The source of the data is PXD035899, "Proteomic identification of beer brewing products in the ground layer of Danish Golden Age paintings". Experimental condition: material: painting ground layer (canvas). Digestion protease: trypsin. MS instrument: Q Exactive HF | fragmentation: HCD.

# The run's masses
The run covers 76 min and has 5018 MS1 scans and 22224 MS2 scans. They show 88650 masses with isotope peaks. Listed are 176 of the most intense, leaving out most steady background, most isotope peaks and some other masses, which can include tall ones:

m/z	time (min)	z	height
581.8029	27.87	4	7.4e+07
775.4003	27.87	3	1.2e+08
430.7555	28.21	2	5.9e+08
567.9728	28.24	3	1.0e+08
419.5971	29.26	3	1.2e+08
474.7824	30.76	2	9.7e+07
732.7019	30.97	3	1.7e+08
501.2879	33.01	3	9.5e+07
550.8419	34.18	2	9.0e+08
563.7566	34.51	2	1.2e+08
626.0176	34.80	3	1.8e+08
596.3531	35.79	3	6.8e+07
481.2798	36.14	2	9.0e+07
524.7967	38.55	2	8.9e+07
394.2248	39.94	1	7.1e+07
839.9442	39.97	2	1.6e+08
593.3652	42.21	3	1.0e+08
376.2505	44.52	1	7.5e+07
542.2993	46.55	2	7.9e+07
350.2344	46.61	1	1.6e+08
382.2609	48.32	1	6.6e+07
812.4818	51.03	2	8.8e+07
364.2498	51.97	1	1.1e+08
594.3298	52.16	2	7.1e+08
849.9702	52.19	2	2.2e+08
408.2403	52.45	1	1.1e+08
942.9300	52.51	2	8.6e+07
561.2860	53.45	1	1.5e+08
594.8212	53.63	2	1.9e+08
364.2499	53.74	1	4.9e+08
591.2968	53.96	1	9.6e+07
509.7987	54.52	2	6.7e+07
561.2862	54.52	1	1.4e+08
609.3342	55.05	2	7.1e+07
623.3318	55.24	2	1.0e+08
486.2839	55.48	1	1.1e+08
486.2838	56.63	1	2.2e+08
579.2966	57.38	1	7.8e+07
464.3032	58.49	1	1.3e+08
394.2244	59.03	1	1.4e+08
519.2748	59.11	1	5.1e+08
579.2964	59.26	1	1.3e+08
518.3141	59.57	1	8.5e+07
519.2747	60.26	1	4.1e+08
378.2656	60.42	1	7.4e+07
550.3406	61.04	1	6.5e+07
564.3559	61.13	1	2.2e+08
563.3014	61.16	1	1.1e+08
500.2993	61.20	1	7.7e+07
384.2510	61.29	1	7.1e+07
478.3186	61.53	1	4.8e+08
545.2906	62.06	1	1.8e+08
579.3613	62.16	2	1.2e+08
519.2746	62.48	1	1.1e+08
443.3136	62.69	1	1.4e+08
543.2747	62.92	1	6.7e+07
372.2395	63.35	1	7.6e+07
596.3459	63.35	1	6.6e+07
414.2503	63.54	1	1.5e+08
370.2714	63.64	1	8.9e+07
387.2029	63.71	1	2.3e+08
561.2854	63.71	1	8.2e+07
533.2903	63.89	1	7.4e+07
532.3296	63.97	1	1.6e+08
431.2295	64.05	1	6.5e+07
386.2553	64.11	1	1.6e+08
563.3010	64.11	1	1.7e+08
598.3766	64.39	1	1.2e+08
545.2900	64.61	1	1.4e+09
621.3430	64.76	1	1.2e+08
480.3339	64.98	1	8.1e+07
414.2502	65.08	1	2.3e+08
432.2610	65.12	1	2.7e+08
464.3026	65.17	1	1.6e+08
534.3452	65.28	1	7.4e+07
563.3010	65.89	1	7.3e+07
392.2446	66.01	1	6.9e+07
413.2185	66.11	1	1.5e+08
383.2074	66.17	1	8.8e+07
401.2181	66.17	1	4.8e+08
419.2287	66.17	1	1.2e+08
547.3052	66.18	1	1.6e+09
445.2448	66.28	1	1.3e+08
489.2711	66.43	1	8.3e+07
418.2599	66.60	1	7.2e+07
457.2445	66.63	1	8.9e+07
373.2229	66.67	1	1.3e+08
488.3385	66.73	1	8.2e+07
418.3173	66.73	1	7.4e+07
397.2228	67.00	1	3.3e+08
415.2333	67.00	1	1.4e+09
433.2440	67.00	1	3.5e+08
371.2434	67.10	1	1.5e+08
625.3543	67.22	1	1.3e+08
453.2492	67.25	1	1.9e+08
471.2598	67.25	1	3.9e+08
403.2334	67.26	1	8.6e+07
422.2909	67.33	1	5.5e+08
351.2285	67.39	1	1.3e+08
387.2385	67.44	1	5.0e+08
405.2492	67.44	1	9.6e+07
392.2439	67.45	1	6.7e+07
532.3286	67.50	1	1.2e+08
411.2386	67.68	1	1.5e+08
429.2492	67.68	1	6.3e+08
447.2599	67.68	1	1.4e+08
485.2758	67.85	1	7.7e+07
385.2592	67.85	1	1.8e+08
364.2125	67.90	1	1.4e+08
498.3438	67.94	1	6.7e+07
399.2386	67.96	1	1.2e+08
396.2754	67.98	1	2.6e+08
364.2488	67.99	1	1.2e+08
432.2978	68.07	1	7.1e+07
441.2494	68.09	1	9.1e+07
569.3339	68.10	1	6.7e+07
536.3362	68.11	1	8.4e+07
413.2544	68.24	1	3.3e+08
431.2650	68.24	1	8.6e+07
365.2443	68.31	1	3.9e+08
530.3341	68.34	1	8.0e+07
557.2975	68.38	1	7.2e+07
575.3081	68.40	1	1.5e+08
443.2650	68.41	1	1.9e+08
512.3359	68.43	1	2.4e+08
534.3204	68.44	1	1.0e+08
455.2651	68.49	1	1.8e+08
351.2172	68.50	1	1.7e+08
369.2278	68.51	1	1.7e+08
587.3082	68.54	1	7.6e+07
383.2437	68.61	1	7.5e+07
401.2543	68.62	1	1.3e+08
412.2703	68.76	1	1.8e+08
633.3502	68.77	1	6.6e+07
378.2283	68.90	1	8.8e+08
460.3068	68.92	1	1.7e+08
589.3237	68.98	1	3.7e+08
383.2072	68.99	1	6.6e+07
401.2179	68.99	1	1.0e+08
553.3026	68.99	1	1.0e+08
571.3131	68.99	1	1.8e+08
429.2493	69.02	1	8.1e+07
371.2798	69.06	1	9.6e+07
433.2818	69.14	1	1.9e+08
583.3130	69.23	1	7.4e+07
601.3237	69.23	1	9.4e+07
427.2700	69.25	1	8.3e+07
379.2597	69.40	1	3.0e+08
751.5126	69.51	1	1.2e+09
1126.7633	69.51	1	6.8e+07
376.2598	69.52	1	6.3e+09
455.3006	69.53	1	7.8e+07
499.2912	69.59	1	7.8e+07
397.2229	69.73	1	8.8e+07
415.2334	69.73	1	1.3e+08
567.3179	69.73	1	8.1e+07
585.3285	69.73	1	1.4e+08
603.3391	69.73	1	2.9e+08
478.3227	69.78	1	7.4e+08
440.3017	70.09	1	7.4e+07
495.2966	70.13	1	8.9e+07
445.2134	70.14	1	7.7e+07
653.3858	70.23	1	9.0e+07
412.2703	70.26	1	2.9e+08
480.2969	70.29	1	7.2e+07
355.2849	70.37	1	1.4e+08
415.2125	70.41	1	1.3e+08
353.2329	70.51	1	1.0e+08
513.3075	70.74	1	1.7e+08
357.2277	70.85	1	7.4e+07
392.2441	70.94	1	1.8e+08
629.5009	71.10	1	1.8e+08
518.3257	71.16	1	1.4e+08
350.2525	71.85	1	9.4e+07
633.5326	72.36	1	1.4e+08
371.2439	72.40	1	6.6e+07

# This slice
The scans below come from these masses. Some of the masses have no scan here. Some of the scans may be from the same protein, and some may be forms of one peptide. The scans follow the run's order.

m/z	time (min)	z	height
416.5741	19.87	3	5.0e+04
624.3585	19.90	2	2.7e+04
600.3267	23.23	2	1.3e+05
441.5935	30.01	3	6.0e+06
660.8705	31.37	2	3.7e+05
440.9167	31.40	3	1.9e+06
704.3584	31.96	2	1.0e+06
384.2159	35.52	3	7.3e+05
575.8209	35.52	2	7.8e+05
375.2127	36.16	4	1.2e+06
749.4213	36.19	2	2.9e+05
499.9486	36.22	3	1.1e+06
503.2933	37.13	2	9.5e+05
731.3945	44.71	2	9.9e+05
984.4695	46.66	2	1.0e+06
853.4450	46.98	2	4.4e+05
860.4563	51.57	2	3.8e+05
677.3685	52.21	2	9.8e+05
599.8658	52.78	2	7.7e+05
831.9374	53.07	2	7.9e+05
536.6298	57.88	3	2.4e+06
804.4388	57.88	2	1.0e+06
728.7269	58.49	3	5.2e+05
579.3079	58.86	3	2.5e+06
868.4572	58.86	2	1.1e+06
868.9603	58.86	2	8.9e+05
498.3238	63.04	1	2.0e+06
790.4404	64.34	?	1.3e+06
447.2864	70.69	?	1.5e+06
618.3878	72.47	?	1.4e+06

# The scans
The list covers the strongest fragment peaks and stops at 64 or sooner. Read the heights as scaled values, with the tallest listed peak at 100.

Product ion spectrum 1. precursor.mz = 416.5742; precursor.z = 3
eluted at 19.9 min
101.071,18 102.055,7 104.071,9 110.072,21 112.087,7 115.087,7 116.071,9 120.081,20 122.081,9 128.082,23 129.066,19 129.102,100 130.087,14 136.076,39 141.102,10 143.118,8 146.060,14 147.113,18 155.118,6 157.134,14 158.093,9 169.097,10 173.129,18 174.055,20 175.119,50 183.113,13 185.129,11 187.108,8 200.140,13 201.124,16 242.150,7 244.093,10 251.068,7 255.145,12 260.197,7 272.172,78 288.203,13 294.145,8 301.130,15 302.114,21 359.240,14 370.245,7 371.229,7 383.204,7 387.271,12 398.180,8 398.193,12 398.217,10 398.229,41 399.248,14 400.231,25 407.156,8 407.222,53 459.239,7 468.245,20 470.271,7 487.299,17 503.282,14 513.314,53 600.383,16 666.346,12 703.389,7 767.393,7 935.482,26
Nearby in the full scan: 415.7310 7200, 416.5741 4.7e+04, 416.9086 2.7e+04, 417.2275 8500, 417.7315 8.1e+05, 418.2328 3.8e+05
Plausible peptides:
1) LAKPATYDQIK (confidence 0.99)
Assignments: 101.071 -> Q immonium | 129.102 -> y1-H2O | 130.087 -> y1-NH3 | 136.076 -> Y immonium | 147.113 -> y1 | 157.134 -> a2 | 185.129 -> b2 | 260.197 -> y2 | 370.245 -> y3-H2O | 371.229 -> y3-NH3 | 459.239 -> y8-H2O++ | 468.245 -> y8++ | 503.282 -> y4 | 666.346 -> y5 | 767.393 -> y6 | 935.482 -> y8

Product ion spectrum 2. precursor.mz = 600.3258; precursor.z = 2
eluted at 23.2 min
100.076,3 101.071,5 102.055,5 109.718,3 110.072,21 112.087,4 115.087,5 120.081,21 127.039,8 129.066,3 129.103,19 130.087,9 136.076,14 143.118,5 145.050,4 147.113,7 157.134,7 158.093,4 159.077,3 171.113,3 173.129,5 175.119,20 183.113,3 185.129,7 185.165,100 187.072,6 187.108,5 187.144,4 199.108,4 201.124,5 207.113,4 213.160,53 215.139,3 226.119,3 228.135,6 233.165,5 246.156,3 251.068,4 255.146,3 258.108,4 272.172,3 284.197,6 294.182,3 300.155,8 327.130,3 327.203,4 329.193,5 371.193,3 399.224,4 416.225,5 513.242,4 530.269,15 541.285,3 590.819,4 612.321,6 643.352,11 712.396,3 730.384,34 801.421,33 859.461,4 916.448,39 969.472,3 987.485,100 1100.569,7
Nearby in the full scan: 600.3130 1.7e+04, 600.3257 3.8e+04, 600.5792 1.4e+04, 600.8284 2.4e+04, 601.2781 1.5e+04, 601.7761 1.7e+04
Plausible peptides:
1) VLADASINSGPR (confidence 0.99)
Assignments: 112.087 -> R-NH3 immonium | 157.134 -> internal LA-CO | 158.093 -> y1-NH3 | 159.077 -> internal AS | 173.129 -> internal SI-CO | 175.119 -> y1 | 183.113 -> internal SI-H2O | 185.129 -> internal LA | 185.165 -> a2 | 187.072 -> internal AD | 201.124 -> internal SI | 213.160 -> b2 | 228.135 -> internal IN | 255.146 -> y2-NH3 | 258.108 -> internal ADA | 272.172 -> y2 | 284.197 -> b3 | 300.155 -> internal LAD | 329.193 -> y3 | 371.193 -> internal LADA | 399.224 -> b4 | 416.225 -> y4 | 513.242 -> y5-NH3 | 530.269 -> y5 | 643.352 -> y6 | 730.384 -> y7 | 801.421 -> y8 | 916.448 -> y9 | 969.472 -> y10-H2O | 987.485 -> y10 | 1100.569 -> y11

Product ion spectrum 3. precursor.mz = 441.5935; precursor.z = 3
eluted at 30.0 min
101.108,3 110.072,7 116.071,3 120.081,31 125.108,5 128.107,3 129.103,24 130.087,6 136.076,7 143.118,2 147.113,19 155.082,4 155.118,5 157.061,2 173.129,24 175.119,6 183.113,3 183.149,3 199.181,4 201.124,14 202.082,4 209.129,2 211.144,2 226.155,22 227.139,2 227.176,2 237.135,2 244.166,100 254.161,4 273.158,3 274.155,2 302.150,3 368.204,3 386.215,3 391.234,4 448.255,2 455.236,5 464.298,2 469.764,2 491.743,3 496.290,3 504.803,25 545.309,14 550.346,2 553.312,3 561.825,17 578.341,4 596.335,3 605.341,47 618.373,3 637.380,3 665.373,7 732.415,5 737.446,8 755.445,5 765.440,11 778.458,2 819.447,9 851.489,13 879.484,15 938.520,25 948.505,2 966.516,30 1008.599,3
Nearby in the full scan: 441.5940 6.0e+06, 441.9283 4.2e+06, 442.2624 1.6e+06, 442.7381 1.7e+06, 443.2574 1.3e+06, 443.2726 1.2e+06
Plausible peptides:
1) SIPNRSVPSPIR (confidence 0.40)
Assignments: 173.129 -> a2 | 175.119 -> y1 | 183.113 -> b2-H2O | 201.124 -> b2 | 469.764 -> b9++ | 553.312 -> y10-NH3++ | 561.825 -> y10++ | 618.373 -> y11++ | 737.446 -> y7-H2O | 755.445 -> y7 | 851.489 -> b8 | 938.520 -> b9

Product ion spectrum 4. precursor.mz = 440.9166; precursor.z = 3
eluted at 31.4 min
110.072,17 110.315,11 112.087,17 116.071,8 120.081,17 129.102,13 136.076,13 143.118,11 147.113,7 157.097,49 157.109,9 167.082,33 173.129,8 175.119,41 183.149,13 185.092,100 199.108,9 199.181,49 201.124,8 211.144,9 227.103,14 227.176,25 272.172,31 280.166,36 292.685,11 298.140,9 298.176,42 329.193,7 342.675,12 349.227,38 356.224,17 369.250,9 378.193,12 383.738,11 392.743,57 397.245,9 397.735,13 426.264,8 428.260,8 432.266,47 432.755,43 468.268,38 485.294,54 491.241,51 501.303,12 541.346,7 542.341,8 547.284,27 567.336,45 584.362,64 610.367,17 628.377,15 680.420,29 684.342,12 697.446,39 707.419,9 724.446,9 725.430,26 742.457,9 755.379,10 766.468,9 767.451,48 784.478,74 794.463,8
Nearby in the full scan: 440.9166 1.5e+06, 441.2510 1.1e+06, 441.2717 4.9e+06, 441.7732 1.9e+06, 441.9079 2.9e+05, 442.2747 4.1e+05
Plausible peptides:
1) ILLPEAHDGLSR (confidence 0.99)
Assignments: 110.072 -> H immonium | 112.087 -> R-NH3 immonium | 157.109 -> y1-H2O | 175.119 -> y1 | 199.181 -> a2 | 227.176 -> b2 | 342.675 -> y6++ | 378.193 -> y7++ | 491.241 -> y9++ | 547.284 -> y5 | 684.342 -> y6 | 755.379 -> y7

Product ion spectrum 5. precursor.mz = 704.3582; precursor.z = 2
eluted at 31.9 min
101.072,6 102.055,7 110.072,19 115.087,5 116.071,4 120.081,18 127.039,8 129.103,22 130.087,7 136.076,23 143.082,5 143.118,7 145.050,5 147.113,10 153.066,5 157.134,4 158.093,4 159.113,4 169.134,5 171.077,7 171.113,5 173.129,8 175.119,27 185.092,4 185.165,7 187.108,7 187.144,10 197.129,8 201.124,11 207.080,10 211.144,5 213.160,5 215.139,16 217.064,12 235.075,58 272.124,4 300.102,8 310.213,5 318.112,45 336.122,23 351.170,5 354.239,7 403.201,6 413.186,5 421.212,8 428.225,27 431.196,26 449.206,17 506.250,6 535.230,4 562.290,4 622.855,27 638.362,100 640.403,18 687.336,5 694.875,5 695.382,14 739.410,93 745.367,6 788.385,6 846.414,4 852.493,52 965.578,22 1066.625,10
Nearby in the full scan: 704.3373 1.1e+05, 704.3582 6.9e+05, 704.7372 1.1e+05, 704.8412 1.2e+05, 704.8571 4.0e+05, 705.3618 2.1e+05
Plausible peptides: not identified

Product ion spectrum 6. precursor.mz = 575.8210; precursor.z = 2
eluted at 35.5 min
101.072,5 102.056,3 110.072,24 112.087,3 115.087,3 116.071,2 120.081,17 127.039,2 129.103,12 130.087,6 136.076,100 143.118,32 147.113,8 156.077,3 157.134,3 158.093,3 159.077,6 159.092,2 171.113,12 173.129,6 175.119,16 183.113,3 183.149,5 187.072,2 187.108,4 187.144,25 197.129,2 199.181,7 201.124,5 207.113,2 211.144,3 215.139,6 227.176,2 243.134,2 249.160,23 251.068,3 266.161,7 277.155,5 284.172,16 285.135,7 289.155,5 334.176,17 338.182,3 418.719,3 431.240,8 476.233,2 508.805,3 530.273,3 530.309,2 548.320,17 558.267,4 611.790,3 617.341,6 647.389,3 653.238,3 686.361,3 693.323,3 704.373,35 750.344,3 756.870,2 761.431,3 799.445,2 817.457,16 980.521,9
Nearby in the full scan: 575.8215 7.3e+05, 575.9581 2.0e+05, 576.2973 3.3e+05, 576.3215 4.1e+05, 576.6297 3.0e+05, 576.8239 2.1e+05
Plausible peptides:
1) GLYISSVFHK (confidence 0.99)
Assignments: 110.072 -> H immonium | 120.081 -> F immonium | 129.103 -> y1-H2O | 130.087 -> y1-NH3 | 136.076 -> Y immonium | 143.118 -> a2 | 147.113 -> y1 | 171.113 -> b2 | 173.129 -> internal IS-CO | 183.113 -> internal IS-H2O | 187.108 -> internal SV | 201.124 -> internal IS | 249.160 -> internal LY-CO | 266.161 -> y2-H2O | 277.155 -> internal LY | 284.172 -> y2 | 285.135 -> internal FH | 334.176 -> b3 | 431.240 -> y3 | 530.309 -> y4 | 617.341 -> y5 | 686.361 -> y6-H2O | 704.373 -> y6 | 799.445 -> y7-H2O | 817.457 -> y7 | 980.521 -> y8

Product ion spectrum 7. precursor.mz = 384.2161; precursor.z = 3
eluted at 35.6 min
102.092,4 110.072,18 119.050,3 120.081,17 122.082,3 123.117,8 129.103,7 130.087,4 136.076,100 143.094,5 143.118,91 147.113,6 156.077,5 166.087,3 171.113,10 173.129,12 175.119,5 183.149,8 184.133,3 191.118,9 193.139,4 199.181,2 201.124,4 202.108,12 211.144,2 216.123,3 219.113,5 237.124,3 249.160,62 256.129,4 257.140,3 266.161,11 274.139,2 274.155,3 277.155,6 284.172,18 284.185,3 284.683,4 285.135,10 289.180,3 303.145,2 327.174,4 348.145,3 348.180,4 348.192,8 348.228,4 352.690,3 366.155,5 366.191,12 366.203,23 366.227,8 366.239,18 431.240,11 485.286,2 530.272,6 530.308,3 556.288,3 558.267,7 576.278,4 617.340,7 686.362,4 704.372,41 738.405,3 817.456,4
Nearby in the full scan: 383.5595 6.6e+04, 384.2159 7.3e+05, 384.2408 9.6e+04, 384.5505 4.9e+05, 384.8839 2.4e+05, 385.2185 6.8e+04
Same neutral mass as scan 6, in a different charge state and at about the same time. Shared peaks include scan 6's b2, y1, y2, y3, y4, y5, y6 and y7.
Plausible peptides:
1) GLYISSVFHK (confidence 0.99)
Assignments: 110.072 -> H immonium | 120.081 -> F immonium | 129.103 -> y1-H2O | 130.087 -> y1-NH3 | 136.076 -> Y immonium | 143.118 -> a2 | 147.113 -> y1 | 171.113 -> b2 | 173.129 -> internal IS-CO | 201.124 -> internal IS | 216.123 -> y3++ | 249.160 -> internal LY-CO | 256.129 -> internal SSV-H2O | 257.140 -> internal FH-CO | 266.161 -> y2-H2O | 274.139 -> internal SSV | 277.155 -> internal LY | 284.172 -> y2 | 285.135 -> internal FH | 352.690 -> y6++ | 431.240 -> y3 | 530.308 -> y4 | 617.340 -> y5 | 686.362 -> y6-H2O | 704.372 -> y6 | 817.456 -> y7

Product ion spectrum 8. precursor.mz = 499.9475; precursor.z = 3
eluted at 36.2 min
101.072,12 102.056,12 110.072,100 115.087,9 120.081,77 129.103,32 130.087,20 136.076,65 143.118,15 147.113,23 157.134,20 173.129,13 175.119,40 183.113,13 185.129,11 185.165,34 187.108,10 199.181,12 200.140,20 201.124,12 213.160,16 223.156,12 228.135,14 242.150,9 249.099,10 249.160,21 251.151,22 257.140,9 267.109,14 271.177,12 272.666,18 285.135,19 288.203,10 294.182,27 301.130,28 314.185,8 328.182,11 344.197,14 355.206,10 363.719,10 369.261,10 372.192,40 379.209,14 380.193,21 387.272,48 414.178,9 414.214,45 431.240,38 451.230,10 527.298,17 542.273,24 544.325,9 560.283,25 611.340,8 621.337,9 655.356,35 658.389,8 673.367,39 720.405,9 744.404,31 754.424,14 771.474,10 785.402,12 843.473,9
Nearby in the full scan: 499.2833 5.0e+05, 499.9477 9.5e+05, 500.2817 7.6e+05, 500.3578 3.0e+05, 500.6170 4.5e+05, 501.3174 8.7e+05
Plausible peptides:
1) LYHLQVALEHFK (confidence 0.99)
Assignments: 101.072 -> Q immonium | 102.056 -> E immonium | 110.072 -> H immonium | 120.081 -> F immonium | 129.103 -> y1-H2O | 130.087 -> y1-NH3 | 136.076 -> Y immonium | 147.113 -> y1 | 157.134 -> internal AL-CO | 185.129 -> internal AL | 200.140 -> internal QV-CO | 223.156 -> internal HL-CO | 228.135 -> internal QV | 242.150 -> internal LQ | 249.099 -> internal EH-H2O | 249.160 -> a2 | 251.151 -> internal HL | 257.140 -> internal HF-CO | 267.109 -> internal EH | 285.135 -> internal HF | 294.182 -> y2 | 301.130 -> internal YH | 328.182 -> b5++ | 379.209 -> internal HLQ | 380.193 -> internal LEH | 414.178 -> internal EHF | 414.214 -> b3 | 431.240 -> y3 | 451.230 -> internal ALEH | 527.298 -> b4 | 542.273 -> y4-H2O | 560.283 -> y4 | 611.340 -> y10++ | 655.356 -> b5 | 673.367 -> y5 | 744.404 -> y6 | 754.424 -> b6 | 843.473 -> y7

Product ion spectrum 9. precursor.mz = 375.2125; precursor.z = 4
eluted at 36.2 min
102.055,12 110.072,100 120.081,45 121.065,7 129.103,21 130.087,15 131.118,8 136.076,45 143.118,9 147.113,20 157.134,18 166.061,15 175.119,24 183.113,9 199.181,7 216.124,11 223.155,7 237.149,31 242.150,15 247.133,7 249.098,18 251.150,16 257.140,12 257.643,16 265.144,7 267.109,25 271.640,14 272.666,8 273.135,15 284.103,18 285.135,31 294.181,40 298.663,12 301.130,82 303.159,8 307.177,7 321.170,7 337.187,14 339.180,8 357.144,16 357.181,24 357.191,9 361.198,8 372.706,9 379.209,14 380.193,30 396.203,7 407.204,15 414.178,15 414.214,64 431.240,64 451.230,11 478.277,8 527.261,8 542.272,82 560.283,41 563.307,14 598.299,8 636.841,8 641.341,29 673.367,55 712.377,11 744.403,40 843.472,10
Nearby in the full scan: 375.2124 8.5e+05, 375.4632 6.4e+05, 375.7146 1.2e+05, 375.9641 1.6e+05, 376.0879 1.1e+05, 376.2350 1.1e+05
The same neutral mass as scan 8, in a different charge state and at about the same time. The peaks in common include scan 8's b3, y1, y2, y3, y4, y5, y6 and y7.
Plausible peptides:
1) LYHLQVALEHFK (confidence 0.99)
Assignments: 102.055 -> E immonium | 110.072 -> H immonium | 120.081 -> F immonium | 129.103 -> y1-H2O | 130.087 -> y1-NH3 | 136.076 -> Y immonium | 147.113 -> y1 | 216.124 -> y3++ | 223.155 -> internal HL-CO | 242.150 -> internal LQ | 249.098 -> internal EH-H2O | 251.150 -> internal HL | 257.140 -> internal HF-CO | 267.109 -> internal EH | 271.640 -> y4-H2O++ | 273.135 -> internal YH-CO | 285.135 -> internal HF | 294.181 -> y2 | 301.130 -> internal YH | 337.187 -> y5++ | 372.706 -> y6++ | 379.209 -> internal HLQ | 380.193 -> internal LEH | 396.203 -> b3-H2O | 414.178 -> internal EHF | 414.214 -> b3 | 431.240 -> y3 | 451.230 -> internal ALEH | 478.277 -> internal HLQV | 527.261 -> internal LEHF | 542.272 -> y4-H2O | 560.283 -> y4 | 673.367 -> y5 | 744.403 -> y6 | 843.472 -> y7

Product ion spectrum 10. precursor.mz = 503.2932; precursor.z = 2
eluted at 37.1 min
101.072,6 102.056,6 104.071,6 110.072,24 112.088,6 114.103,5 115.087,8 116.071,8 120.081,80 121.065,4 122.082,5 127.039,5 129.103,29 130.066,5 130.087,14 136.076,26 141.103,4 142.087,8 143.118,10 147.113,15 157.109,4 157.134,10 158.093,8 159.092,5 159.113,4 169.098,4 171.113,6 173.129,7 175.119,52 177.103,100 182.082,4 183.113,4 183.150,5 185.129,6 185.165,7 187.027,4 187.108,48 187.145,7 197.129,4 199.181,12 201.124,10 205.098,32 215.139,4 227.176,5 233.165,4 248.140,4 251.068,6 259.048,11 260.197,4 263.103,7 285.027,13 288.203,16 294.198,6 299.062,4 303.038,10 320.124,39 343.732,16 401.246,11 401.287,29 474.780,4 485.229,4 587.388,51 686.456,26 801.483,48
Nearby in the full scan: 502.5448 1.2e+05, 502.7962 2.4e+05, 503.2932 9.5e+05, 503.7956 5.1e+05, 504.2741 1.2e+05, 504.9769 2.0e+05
Plausible peptides:
1) GFDVK(+58.01)ILR (confidence 0.75)
Assignments: 112.088 -> R-NH3 immonium | 120.081 -> F immonium | 157.109 -> y1-H2O | 158.093 -> y1-NH3 | 175.119 -> y1 | 177.103 -> a2 | 199.181 -> internal IL-CO | 205.098 -> b2 | 227.176 -> internal IL | 263.103 -> internal FD | 288.203 -> y2 | 294.198 -> y4++ | 320.124 -> b3 | 343.732 -> y5++ | 401.246 -> y6++ | 401.287 -> y3 | 474.780 -> y7++ | 587.388 -> y4 | 686.456 -> y5 | 801.483 -> y6

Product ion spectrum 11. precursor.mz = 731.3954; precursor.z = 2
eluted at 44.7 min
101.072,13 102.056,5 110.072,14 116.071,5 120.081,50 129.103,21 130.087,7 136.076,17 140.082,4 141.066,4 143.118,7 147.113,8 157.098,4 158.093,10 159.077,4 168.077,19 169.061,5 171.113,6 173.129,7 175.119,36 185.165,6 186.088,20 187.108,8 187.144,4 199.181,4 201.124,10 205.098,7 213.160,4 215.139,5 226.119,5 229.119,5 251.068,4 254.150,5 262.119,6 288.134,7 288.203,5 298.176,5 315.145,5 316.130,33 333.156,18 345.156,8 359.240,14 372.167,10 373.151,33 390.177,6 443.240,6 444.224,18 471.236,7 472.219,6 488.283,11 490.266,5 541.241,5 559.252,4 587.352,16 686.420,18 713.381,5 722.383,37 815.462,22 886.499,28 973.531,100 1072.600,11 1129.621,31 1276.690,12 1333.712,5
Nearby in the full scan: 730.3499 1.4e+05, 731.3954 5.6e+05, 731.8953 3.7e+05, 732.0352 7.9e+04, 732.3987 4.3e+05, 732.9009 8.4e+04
Plausible peptides:
1) QGFGVSAEVVEAIR (confidence 0.99)
Assignments: 101.072 -> a1 | 102.056 -> E immonium | 120.081 -> F immonium | 129.103 -> internal GV-CO | 141.066 -> internal SA-H2O | 157.098 -> internal GV | 158.093 -> a2 | 159.077 -> internal SA | 168.077 -> b2-H2O | 169.061 -> b2-NH3 | 175.119 -> y1 | 186.088 -> b2 | 187.108 -> internal VS | 201.124 -> internal EV-CO | 205.098 -> internal GF | 229.119 -> internal EV | 262.119 -> internal GFG | 288.203 -> y2 | 315.145 -> b3-H2O | 316.130 -> b3-NH3 | 333.156 -> b3 | 359.240 -> y3 | 372.167 -> b4-H2O | 373.151 -> b4-NH3 | 390.177 -> b4 | 471.236 -> b5-H2O | 472.219 -> b5-NH3 | 488.283 -> y4 | 559.252 -> b6-NH3 | 587.352 -> y5 | 686.420 -> y6 | 722.383 -> prec-H2O++ | 815.462 -> y7 | 886.499 -> y8 | 973.531 -> y9 | 1072.600 -> y10 | 1129.621 -> y11 | 1276.690 -> y12 | 1333.712 -> y13

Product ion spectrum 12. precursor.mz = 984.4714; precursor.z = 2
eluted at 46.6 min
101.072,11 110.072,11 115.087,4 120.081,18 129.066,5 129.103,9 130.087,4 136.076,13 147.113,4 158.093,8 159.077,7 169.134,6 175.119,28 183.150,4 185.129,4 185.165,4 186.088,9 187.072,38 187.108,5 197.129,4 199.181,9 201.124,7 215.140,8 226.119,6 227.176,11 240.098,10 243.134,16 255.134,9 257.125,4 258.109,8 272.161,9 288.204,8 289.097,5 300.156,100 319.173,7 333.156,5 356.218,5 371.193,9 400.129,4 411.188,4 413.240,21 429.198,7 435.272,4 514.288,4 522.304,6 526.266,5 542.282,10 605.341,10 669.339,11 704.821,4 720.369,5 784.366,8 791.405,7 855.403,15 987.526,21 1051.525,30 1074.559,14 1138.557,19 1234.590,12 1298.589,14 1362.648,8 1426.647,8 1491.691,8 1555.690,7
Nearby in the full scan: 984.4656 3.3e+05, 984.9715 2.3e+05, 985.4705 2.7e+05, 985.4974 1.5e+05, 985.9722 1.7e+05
Plausible peptides: no confident match

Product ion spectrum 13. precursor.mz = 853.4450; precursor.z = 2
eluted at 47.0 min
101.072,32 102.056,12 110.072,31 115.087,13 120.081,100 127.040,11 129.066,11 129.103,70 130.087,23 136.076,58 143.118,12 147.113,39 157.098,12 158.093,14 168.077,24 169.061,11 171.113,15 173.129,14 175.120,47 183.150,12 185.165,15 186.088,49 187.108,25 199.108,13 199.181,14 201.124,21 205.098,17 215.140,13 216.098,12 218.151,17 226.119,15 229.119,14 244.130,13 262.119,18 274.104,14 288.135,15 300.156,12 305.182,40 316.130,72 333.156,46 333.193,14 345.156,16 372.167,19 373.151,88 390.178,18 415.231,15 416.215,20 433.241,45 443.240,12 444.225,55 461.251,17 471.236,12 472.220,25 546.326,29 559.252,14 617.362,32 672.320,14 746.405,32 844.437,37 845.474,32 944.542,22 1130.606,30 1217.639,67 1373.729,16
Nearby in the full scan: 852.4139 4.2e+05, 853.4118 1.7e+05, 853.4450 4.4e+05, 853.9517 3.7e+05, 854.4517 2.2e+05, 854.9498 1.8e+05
Plausible peptides:
1) QGFGVSGEVVEAIQSAK (confidence 0.99)
Assignments: 101.072 -> a1 | 102.056 -> E immonium | 120.081 -> F immonium | 129.103 -> y1-H2O | 130.087 -> y1-NH3 | 147.113 -> y1 | 157.098 -> internal GV | 158.093 -> a2 | 168.077 -> b2-H2O | 169.061 -> b2-NH3 | 186.088 -> b2 | 187.108 -> internal VS | 201.124 -> y2-NH3 | 205.098 -> internal GF | 216.098 -> internal QS | 218.151 -> y2 | 226.119 -> internal GVS-H2O | 229.119 -> internal EV | 244.130 -> internal GVS | 262.119 -> internal GFG | 274.104 -> internal SGE | 300.156 -> internal VEA | 305.182 -> y3 | 316.130 -> b3-NH3 | 333.156 -> b3 | 372.167 -> b4-H2O | 373.151 -> b4-NH3 | 390.178 -> b4 | 415.231 -> y4-H2O | 416.215 -> y4-NH3 | 433.241 -> y4 | 471.236 -> b5-H2O | 472.220 -> b5-NH3 | 546.326 -> y5 | 559.252 -> b6-NH3 | 617.362 -> y6 | 746.405 -> y7 | 844.437 -> prec-H2O++ | 845.474 -> y8 | 944.542 -> y9 | 1130.606 -> y11 | 1217.639 -> y12 | 1373.729 -> y14

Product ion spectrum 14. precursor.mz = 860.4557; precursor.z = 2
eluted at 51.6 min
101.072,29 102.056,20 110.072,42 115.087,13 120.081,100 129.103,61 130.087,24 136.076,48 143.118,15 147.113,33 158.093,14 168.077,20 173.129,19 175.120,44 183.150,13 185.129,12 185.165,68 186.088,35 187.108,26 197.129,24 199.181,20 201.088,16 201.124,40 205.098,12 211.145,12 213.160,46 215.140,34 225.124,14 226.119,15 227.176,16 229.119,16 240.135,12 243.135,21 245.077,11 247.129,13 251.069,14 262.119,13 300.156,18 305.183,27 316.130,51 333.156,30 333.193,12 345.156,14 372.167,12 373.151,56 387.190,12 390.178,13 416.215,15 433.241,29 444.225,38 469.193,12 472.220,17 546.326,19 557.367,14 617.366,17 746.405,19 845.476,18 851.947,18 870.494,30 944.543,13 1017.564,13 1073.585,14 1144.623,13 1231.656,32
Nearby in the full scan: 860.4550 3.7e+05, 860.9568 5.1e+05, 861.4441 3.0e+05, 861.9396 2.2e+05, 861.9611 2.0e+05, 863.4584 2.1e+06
Plausible peptides:
1) QGFGVSAEVVEAIQSAK (confidence 0.99)
Assignments: 101.072 -> a1 | 102.056 -> E immonium | 120.081 -> F immonium | 129.103 -> y1-H2O | 130.087 -> y1-NH3 | 147.113 -> y1 | 158.093 -> a2 | 168.077 -> b2-H2O | 185.129 -> internal AI | 186.088 -> b2 | 187.108 -> internal VS | 201.088 -> internal AE | 201.124 -> y2-NH3 | 205.098 -> internal GF | 229.119 -> internal EV | 262.119 -> internal GFG | 300.156 -> internal AEV | 305.183 -> y3 | 316.130 -> b3-NH3 | 333.156 -> b3 | 372.167 -> b4-H2O | 373.151 -> b4-NH3 | 387.190 -> internal VSAE | 390.178 -> b4 | 416.215 -> y4-NH3 | 433.241 -> y4 | 472.220 -> b5-NH3 | 546.326 -> y5 | 617.366 -> y6 | 746.405 -> y7 | 845.476 -> y8 | 944.543 -> y9 | 1073.585 -> y10 | 1144.623 -> y11 | 1231.656 -> y12

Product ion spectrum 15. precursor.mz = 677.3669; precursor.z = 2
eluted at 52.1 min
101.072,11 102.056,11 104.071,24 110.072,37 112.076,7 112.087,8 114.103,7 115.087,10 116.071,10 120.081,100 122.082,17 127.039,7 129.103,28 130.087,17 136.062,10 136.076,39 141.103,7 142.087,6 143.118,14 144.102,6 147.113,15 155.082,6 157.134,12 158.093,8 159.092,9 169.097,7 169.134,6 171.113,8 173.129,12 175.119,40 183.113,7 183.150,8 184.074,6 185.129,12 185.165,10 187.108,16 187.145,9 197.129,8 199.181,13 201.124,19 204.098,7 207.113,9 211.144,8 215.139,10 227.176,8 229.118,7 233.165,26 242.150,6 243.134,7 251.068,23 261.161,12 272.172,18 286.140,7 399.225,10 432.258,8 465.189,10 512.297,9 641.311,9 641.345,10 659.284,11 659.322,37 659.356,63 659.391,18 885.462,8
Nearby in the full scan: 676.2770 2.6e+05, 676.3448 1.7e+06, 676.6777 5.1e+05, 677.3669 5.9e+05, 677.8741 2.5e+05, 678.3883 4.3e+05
Plausible peptides: not identified

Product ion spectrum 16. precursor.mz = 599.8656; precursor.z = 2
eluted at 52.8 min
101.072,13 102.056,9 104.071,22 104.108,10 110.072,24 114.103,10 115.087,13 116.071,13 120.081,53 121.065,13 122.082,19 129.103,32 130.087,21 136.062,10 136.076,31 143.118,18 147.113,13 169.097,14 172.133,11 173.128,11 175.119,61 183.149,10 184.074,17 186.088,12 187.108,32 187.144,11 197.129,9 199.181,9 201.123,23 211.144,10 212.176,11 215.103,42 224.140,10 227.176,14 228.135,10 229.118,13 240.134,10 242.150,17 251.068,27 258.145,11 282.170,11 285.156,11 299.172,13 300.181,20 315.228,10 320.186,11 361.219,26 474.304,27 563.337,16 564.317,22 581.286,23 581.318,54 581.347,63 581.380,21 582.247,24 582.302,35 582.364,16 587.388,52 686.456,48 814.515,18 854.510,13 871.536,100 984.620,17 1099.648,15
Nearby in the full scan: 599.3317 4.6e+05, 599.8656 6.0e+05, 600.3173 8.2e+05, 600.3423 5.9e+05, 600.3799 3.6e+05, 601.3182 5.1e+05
Plausible peptides:
1) VDIGQVLLSVR (confidence 0.99)
Assignments: 101.072 -> Q immonium | 175.119 -> y1 | 187.108 -> a2 | 215.103 -> b2 | 285.156 -> internal GQV | 299.172 -> internal IGQ | 361.219 -> y3 | 474.304 -> y4 | 587.388 -> y5 | 686.456 -> y6 | 814.515 -> y7 | 854.510 -> y8-NH3 | 871.536 -> y8 | 984.620 -> y9 | 1099.648 -> y10

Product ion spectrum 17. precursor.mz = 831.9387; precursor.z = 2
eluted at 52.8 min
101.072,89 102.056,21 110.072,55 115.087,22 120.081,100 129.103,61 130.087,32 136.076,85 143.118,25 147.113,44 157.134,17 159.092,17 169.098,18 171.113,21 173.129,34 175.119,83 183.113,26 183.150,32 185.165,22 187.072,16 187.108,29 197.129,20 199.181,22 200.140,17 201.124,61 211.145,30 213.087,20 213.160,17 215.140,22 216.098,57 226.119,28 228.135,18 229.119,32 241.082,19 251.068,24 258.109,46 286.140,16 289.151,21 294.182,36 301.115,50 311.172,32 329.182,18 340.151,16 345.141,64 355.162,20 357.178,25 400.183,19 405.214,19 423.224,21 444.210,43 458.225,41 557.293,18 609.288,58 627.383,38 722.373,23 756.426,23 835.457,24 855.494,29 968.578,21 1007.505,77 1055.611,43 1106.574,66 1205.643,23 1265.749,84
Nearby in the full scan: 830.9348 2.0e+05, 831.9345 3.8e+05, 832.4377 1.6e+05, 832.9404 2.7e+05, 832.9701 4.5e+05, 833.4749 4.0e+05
Plausible peptides:
1) ISQEVVGDLLGEEFK (confidence 0.99)
Assignments: 101.072 -> Q immonium | 102.056 -> E immonium | 120.081 -> F immonium | 129.103 -> y1-H2O | 130.087 -> y1-NH3 | 147.113 -> y1 | 173.129 -> a2 | 183.113 -> b2-H2O | 201.124 -> b2 | 286.140 -> internal GDL | 294.182 -> y2 | 311.172 -> b3-H2O | 329.182 -> b3 | 345.141 -> internal SQE | 357.178 -> internal QEV | 405.214 -> y3-H2O | 423.224 -> y3 | 444.210 -> internal SQEV | 458.225 -> b4 | 557.293 -> b5 | 609.288 -> y5 | 722.373 -> y6 | 835.457 -> y7 | 1007.505 -> y9 | 1106.574 -> y10 | 1205.643 -> y11

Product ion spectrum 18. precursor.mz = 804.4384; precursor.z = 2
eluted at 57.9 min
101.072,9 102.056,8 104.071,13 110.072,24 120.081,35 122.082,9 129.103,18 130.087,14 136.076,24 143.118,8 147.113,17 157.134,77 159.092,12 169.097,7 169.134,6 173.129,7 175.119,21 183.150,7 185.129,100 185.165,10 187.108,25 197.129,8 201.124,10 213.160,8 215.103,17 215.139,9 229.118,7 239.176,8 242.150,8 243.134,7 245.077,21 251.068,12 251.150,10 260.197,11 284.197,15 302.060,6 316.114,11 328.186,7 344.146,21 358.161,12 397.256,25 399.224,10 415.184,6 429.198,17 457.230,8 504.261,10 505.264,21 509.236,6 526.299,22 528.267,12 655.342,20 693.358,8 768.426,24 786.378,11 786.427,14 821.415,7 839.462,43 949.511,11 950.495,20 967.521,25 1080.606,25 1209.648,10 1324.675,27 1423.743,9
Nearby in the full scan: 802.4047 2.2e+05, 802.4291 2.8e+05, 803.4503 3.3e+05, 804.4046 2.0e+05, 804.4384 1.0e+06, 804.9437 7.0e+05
Plausible peptides:
1) ALVDELQALEEHLK (confidence 0.99)
Assignments: 101.072 -> Q immonium | 102.056 -> E immonium | 110.072 -> H immonium | 129.103 -> y1-H2O | 130.087 -> y1-NH3 | 147.113 -> y1 | 157.134 -> a2 | 185.129 -> b2 | 185.165 -> internal LV-CO | 187.108 -> internal VD-CO | 213.160 -> internal LV | 215.103 -> internal VD | 215.139 -> internal EL-CO | 242.150 -> internal LQ | 243.134 -> internal EL | 245.077 -> internal DE | 251.150 -> internal HL | 260.197 -> y2 | 284.197 -> b3 | 328.186 -> internal LVD | 344.146 -> internal VDE | 358.161 -> internal DEL | 397.256 -> y3 | 399.224 -> b4 | 457.230 -> internal LVDE | 509.236 -> internal LEEH | 526.299 -> y4 | 528.267 -> b5 | 655.342 -> y5 | 768.426 -> y6 | 839.462 -> y7 | 949.511 -> y8-H2O | 950.495 -> y8-NH3 | 967.521 -> y8 | 1080.606 -> y9 | 1209.648 -> y10 | 1324.675 -> y11 | 1423.743 -> y12

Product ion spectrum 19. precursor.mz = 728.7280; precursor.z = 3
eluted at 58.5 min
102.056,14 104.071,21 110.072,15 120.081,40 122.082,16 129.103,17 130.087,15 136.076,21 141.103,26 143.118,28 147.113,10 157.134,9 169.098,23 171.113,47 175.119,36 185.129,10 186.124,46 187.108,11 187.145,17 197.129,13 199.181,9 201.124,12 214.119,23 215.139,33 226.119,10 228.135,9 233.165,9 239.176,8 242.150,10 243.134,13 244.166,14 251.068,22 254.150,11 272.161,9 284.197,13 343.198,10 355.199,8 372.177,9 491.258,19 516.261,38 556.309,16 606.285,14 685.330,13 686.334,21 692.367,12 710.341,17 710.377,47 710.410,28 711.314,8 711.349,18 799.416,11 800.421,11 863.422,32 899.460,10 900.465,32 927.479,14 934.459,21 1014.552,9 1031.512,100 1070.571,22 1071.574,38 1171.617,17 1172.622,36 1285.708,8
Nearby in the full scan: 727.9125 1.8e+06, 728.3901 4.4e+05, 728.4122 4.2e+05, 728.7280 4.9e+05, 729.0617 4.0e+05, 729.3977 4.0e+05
Plausible peptides:
1) NVTAGLIEEILPAGSIDNTTR (confidence 0.90)
Assignments: 102.056 -> E immonium | 175.119 -> y1 | 186.124 -> a2 | 214.119 -> b2 | 226.119 -> internal PAG | 242.150 -> internal AGL | 254.150 -> internal VTA-H2O | 272.161 -> internal VTA | 284.197 -> internal GLI | 343.198 -> internal TAGL | 372.177 -> internal IEE | 491.258 -> y4 | 516.261 -> y10++ | 556.309 -> b6 | 606.285 -> y5 | 863.422 -> y8 | 927.479 -> b9 | 934.459 -> y9 | 1031.512 -> y10

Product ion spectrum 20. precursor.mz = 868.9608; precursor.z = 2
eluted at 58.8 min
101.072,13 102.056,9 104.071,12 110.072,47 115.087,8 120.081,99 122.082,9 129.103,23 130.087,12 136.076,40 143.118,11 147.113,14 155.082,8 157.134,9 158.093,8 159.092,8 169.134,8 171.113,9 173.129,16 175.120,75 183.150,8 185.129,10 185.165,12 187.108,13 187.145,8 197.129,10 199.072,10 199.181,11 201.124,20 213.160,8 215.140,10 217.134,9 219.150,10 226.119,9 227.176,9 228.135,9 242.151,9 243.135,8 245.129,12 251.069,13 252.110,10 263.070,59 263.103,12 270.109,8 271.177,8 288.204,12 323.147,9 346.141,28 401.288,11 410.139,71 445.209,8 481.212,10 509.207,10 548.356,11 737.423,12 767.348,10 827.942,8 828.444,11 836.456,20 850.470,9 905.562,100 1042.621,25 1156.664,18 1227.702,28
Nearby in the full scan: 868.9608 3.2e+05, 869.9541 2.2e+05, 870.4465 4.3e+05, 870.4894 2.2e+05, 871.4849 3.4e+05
Plausible peptides:
1) M(+15.99)DFVANHPFLFLIR at M+1 (confidence 0.99)
Assignments: 110.072 -> H immonium | 120.081 -> F immonium | 143.118 -> internal VA-CO | 158.093 -> y1-NH3 | 171.113 -> internal VA | 175.120 -> y1 | 199.072 -> b2-CH4SO | 199.181 -> internal LI-CO | 217.134 -> internal PF-CO | 227.176 -> internal LI | 245.129 -> internal PF | 252.110 -> internal NH | 263.070 -> b2 | 263.103 -> internal DF | 271.177 -> y2-NH3 | 288.204 -> y2 | 323.147 -> internal ANH | 346.141 -> b3-CH4SO | 401.288 -> y3 | 410.139 -> b3 | 445.209 -> b4-CH4SO | 481.212 -> a4 | 509.207 -> b4 | 548.356 -> y4 | 737.423 -> y12++ | 767.348 -> b7-CH4SO | 836.456 -> prec-CH4SO++ | 905.562 -> y7 | 1042.621 -> y8 | 1156.664 -> y9 | 1227.702 -> y10

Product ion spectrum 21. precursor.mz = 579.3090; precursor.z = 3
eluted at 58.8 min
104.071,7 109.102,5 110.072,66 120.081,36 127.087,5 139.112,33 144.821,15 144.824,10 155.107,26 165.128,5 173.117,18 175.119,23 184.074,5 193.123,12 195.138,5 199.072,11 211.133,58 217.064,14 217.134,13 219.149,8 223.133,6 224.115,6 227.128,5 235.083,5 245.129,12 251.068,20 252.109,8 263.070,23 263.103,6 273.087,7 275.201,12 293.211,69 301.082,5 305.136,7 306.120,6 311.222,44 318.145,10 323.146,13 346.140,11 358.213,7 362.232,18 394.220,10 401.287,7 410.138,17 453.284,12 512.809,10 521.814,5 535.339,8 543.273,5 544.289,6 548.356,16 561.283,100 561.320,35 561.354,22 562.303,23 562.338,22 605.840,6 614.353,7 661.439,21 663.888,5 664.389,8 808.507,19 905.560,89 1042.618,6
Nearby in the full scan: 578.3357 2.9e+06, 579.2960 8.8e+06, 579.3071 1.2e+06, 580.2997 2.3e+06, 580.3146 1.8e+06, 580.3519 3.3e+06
Plausible peptides:
1) M(+15.99)DFVANHPFLFLIR (confidence 0.99)
Assignments: 110.072 -> H immonium | 120.081 -> F immonium | 175.119 -> y1 | 199.072 -> b2-CH4SO | 263.070 -> b2 | 323.146 -> internal ANH | 346.140 -> b3-CH4SO | 358.213 -> internal PFL | 401.287 -> y3 | 410.138 -> b3 | 453.284 -> y7++ | 521.814 -> y8++ | 548.356 -> y4 | 605.840 -> y10-NH3++ | 614.353 -> y10++ | 661.439 -> y5 | 663.888 -> y11++ | 664.389 -> y11++ 13C | 808.507 -> y6 | 905.560 -> y7 | 1042.618 -> y8

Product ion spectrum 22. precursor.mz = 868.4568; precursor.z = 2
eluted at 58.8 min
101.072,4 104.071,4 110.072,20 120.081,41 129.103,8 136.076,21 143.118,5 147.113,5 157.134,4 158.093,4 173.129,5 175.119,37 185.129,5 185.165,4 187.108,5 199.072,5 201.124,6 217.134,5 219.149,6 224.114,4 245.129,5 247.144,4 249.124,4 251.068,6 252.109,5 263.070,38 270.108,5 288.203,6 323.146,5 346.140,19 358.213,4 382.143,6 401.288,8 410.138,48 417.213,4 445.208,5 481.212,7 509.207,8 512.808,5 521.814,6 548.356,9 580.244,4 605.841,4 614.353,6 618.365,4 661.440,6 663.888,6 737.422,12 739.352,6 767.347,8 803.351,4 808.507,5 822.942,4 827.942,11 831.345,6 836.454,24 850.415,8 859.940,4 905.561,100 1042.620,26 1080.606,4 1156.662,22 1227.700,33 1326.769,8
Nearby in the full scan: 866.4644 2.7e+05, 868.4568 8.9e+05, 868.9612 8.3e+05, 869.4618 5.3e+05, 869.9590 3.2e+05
Same neutral mass as scan 21, in a different charge state and at about the same time. The peaks in common include that scan's y4, y5, y6, y7, y8, y8++, y10++ and y11++.
Plausible peptides:
1) M(+15.99)DFVANHPFLFLIR (confidence 0.99)
Assignments: 110.072 -> H immonium | 120.081 -> F immonium | 158.093 -> y1-NH3 | 175.119 -> y1 | 199.072 -> b2-CH4SO | 217.134 -> internal PF-CO | 219.149 -> internal FV-CO | 224.114 -> internal NH-CO | 245.129 -> internal PF | 247.144 -> internal FV | 252.109 -> internal NH | 263.070 -> b2 | 288.203 -> y2 | 323.146 -> internal ANH | 346.140 -> b3-CH4SO | 358.213 -> internal PFL | 382.143 -> a3 | 401.288 -> y3 | 410.138 -> b3 | 445.208 -> b4-CH4SO | 481.212 -> a4 | 509.207 -> b4 | 521.814 -> y8++ | 548.356 -> y4 | 580.244 -> b5 | 605.841 -> y10-NH3++ | 614.353 -> y10++ | 618.365 -> internal PFLFL | 661.440 -> y5 | 663.888 -> y11++ | 737.422 -> y12++ | 767.347 -> b7-CH4SO | 803.351 -> a7 | 808.507 -> y6 | 831.345 -> b7 | 836.454 -> prec-CH4SO++ | 859.940 -> prec-NH3++ | 905.561 -> y7 | 1042.620 -> y8 | 1156.662 -> y9 | 1227.700 -> y10 | 1326.769 -> y11

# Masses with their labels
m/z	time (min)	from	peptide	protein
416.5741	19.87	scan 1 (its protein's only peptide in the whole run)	LAKPATYDQIK	GAPC6 (rests on one peptide)
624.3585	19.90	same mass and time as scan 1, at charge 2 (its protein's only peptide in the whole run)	LAKPATYDQIK	GAPC6 (rests on one peptide)
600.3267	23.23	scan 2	VLADASINSGPR	PAZ7
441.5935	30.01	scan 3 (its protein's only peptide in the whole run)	SIPNRSVPSPIR (only a guess)	Cytochrome P450 (A0A3B6UBT1), if the peptide is right (rests on one peptide)
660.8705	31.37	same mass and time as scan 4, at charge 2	ILLPEAHDGLSR	PAZ7
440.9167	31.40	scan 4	ILLPEAHDGLSR	PAZ7
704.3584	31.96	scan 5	not assigned	-
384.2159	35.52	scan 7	GLYISSVFHK	PAZ7
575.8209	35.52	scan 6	GLYISSVFHK	PAZ7
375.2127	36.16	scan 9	LYHLQVALEHFK	Dehydroascorbate reductase (A0A3B5XVD9)
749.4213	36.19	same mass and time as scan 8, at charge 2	LYHLQVALEHFK	Dehydroascorbate reductase (A0A3B5XVD9)
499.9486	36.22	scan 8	LYHLQVALEHFK	Dehydroascorbate reductase (A0A3B5XVD9)
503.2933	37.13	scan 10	GFDVK(+58.01)ILR (uncertain)	Cupin type-1 domain-containing protein (A0A9R1K598), if the peptide is right
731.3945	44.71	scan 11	QGFGVSAEVVEAIR	Cupin type-1 domain-containing protein (A0A9R1K598)
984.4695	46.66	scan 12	not assigned	-
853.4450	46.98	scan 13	QGFGVSGEVVEAIQSAK	a variant or close relative of Cupin type-1 domain-containing protein (A0A9R1K598)
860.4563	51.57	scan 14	QGFGVSAEVVEAIQSAK	a variant or close relative of Cupin type-1 domain-containing protein (A0A9R1K598)
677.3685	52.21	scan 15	not assigned	-
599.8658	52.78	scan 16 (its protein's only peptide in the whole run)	VDIGQVLLSVR	Ribosomal protein L10e/L16 domain-containing protein (A0A9R1KBR5) (rests on one peptide)
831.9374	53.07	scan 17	ISQEVVGDLLGEEFK	40S ribosomal protein S6 (W5C8N6)
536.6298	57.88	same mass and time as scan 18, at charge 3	ALVDELQALEEHLK	Dehydroascorbate reductase (A0A3B5XVD9)
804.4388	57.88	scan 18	ALVDELQALEEHLK	Dehydroascorbate reductase (A0A3B5XVD9)
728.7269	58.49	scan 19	NVTAGLIEEILPAGSIDNTTR	PAZ7
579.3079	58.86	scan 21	M(+15.99)DFVANHPFLFLIR	PAZ7
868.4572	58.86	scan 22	M(+15.99)DFVANHPFLFLIR	PAZ7
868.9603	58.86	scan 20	M(+15.99)DFVANHPFLFLIR at M+1	PAZ7
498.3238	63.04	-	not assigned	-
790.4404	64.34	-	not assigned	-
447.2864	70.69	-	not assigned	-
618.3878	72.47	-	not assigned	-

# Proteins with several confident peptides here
- Scans 2, 4, 6, 7, 19, 20, 21 and 22: 5 peptides of Serpin-Z7 (PAZ7, Q43492, Hordeum vulgare). These scans cover residues 90-101, 154-174, 248-259, 326-335 and 364-377 of its 397 residues.
- Scans 8, 9 and 18: 2 peptides of Dehydroascorbate reductase (A0A3B5XVD9, Triticum aestivum). These scans cover residues 221-234 and 256-267 of its 311 residues.
- Scans 11, 13 and 14: 3 peptides of Cupin type-1 domain-containing protein (CFC21_051222, A0A9R1K598, Triticum aestivum) or of its close relatives. Scan 10 may belong here too.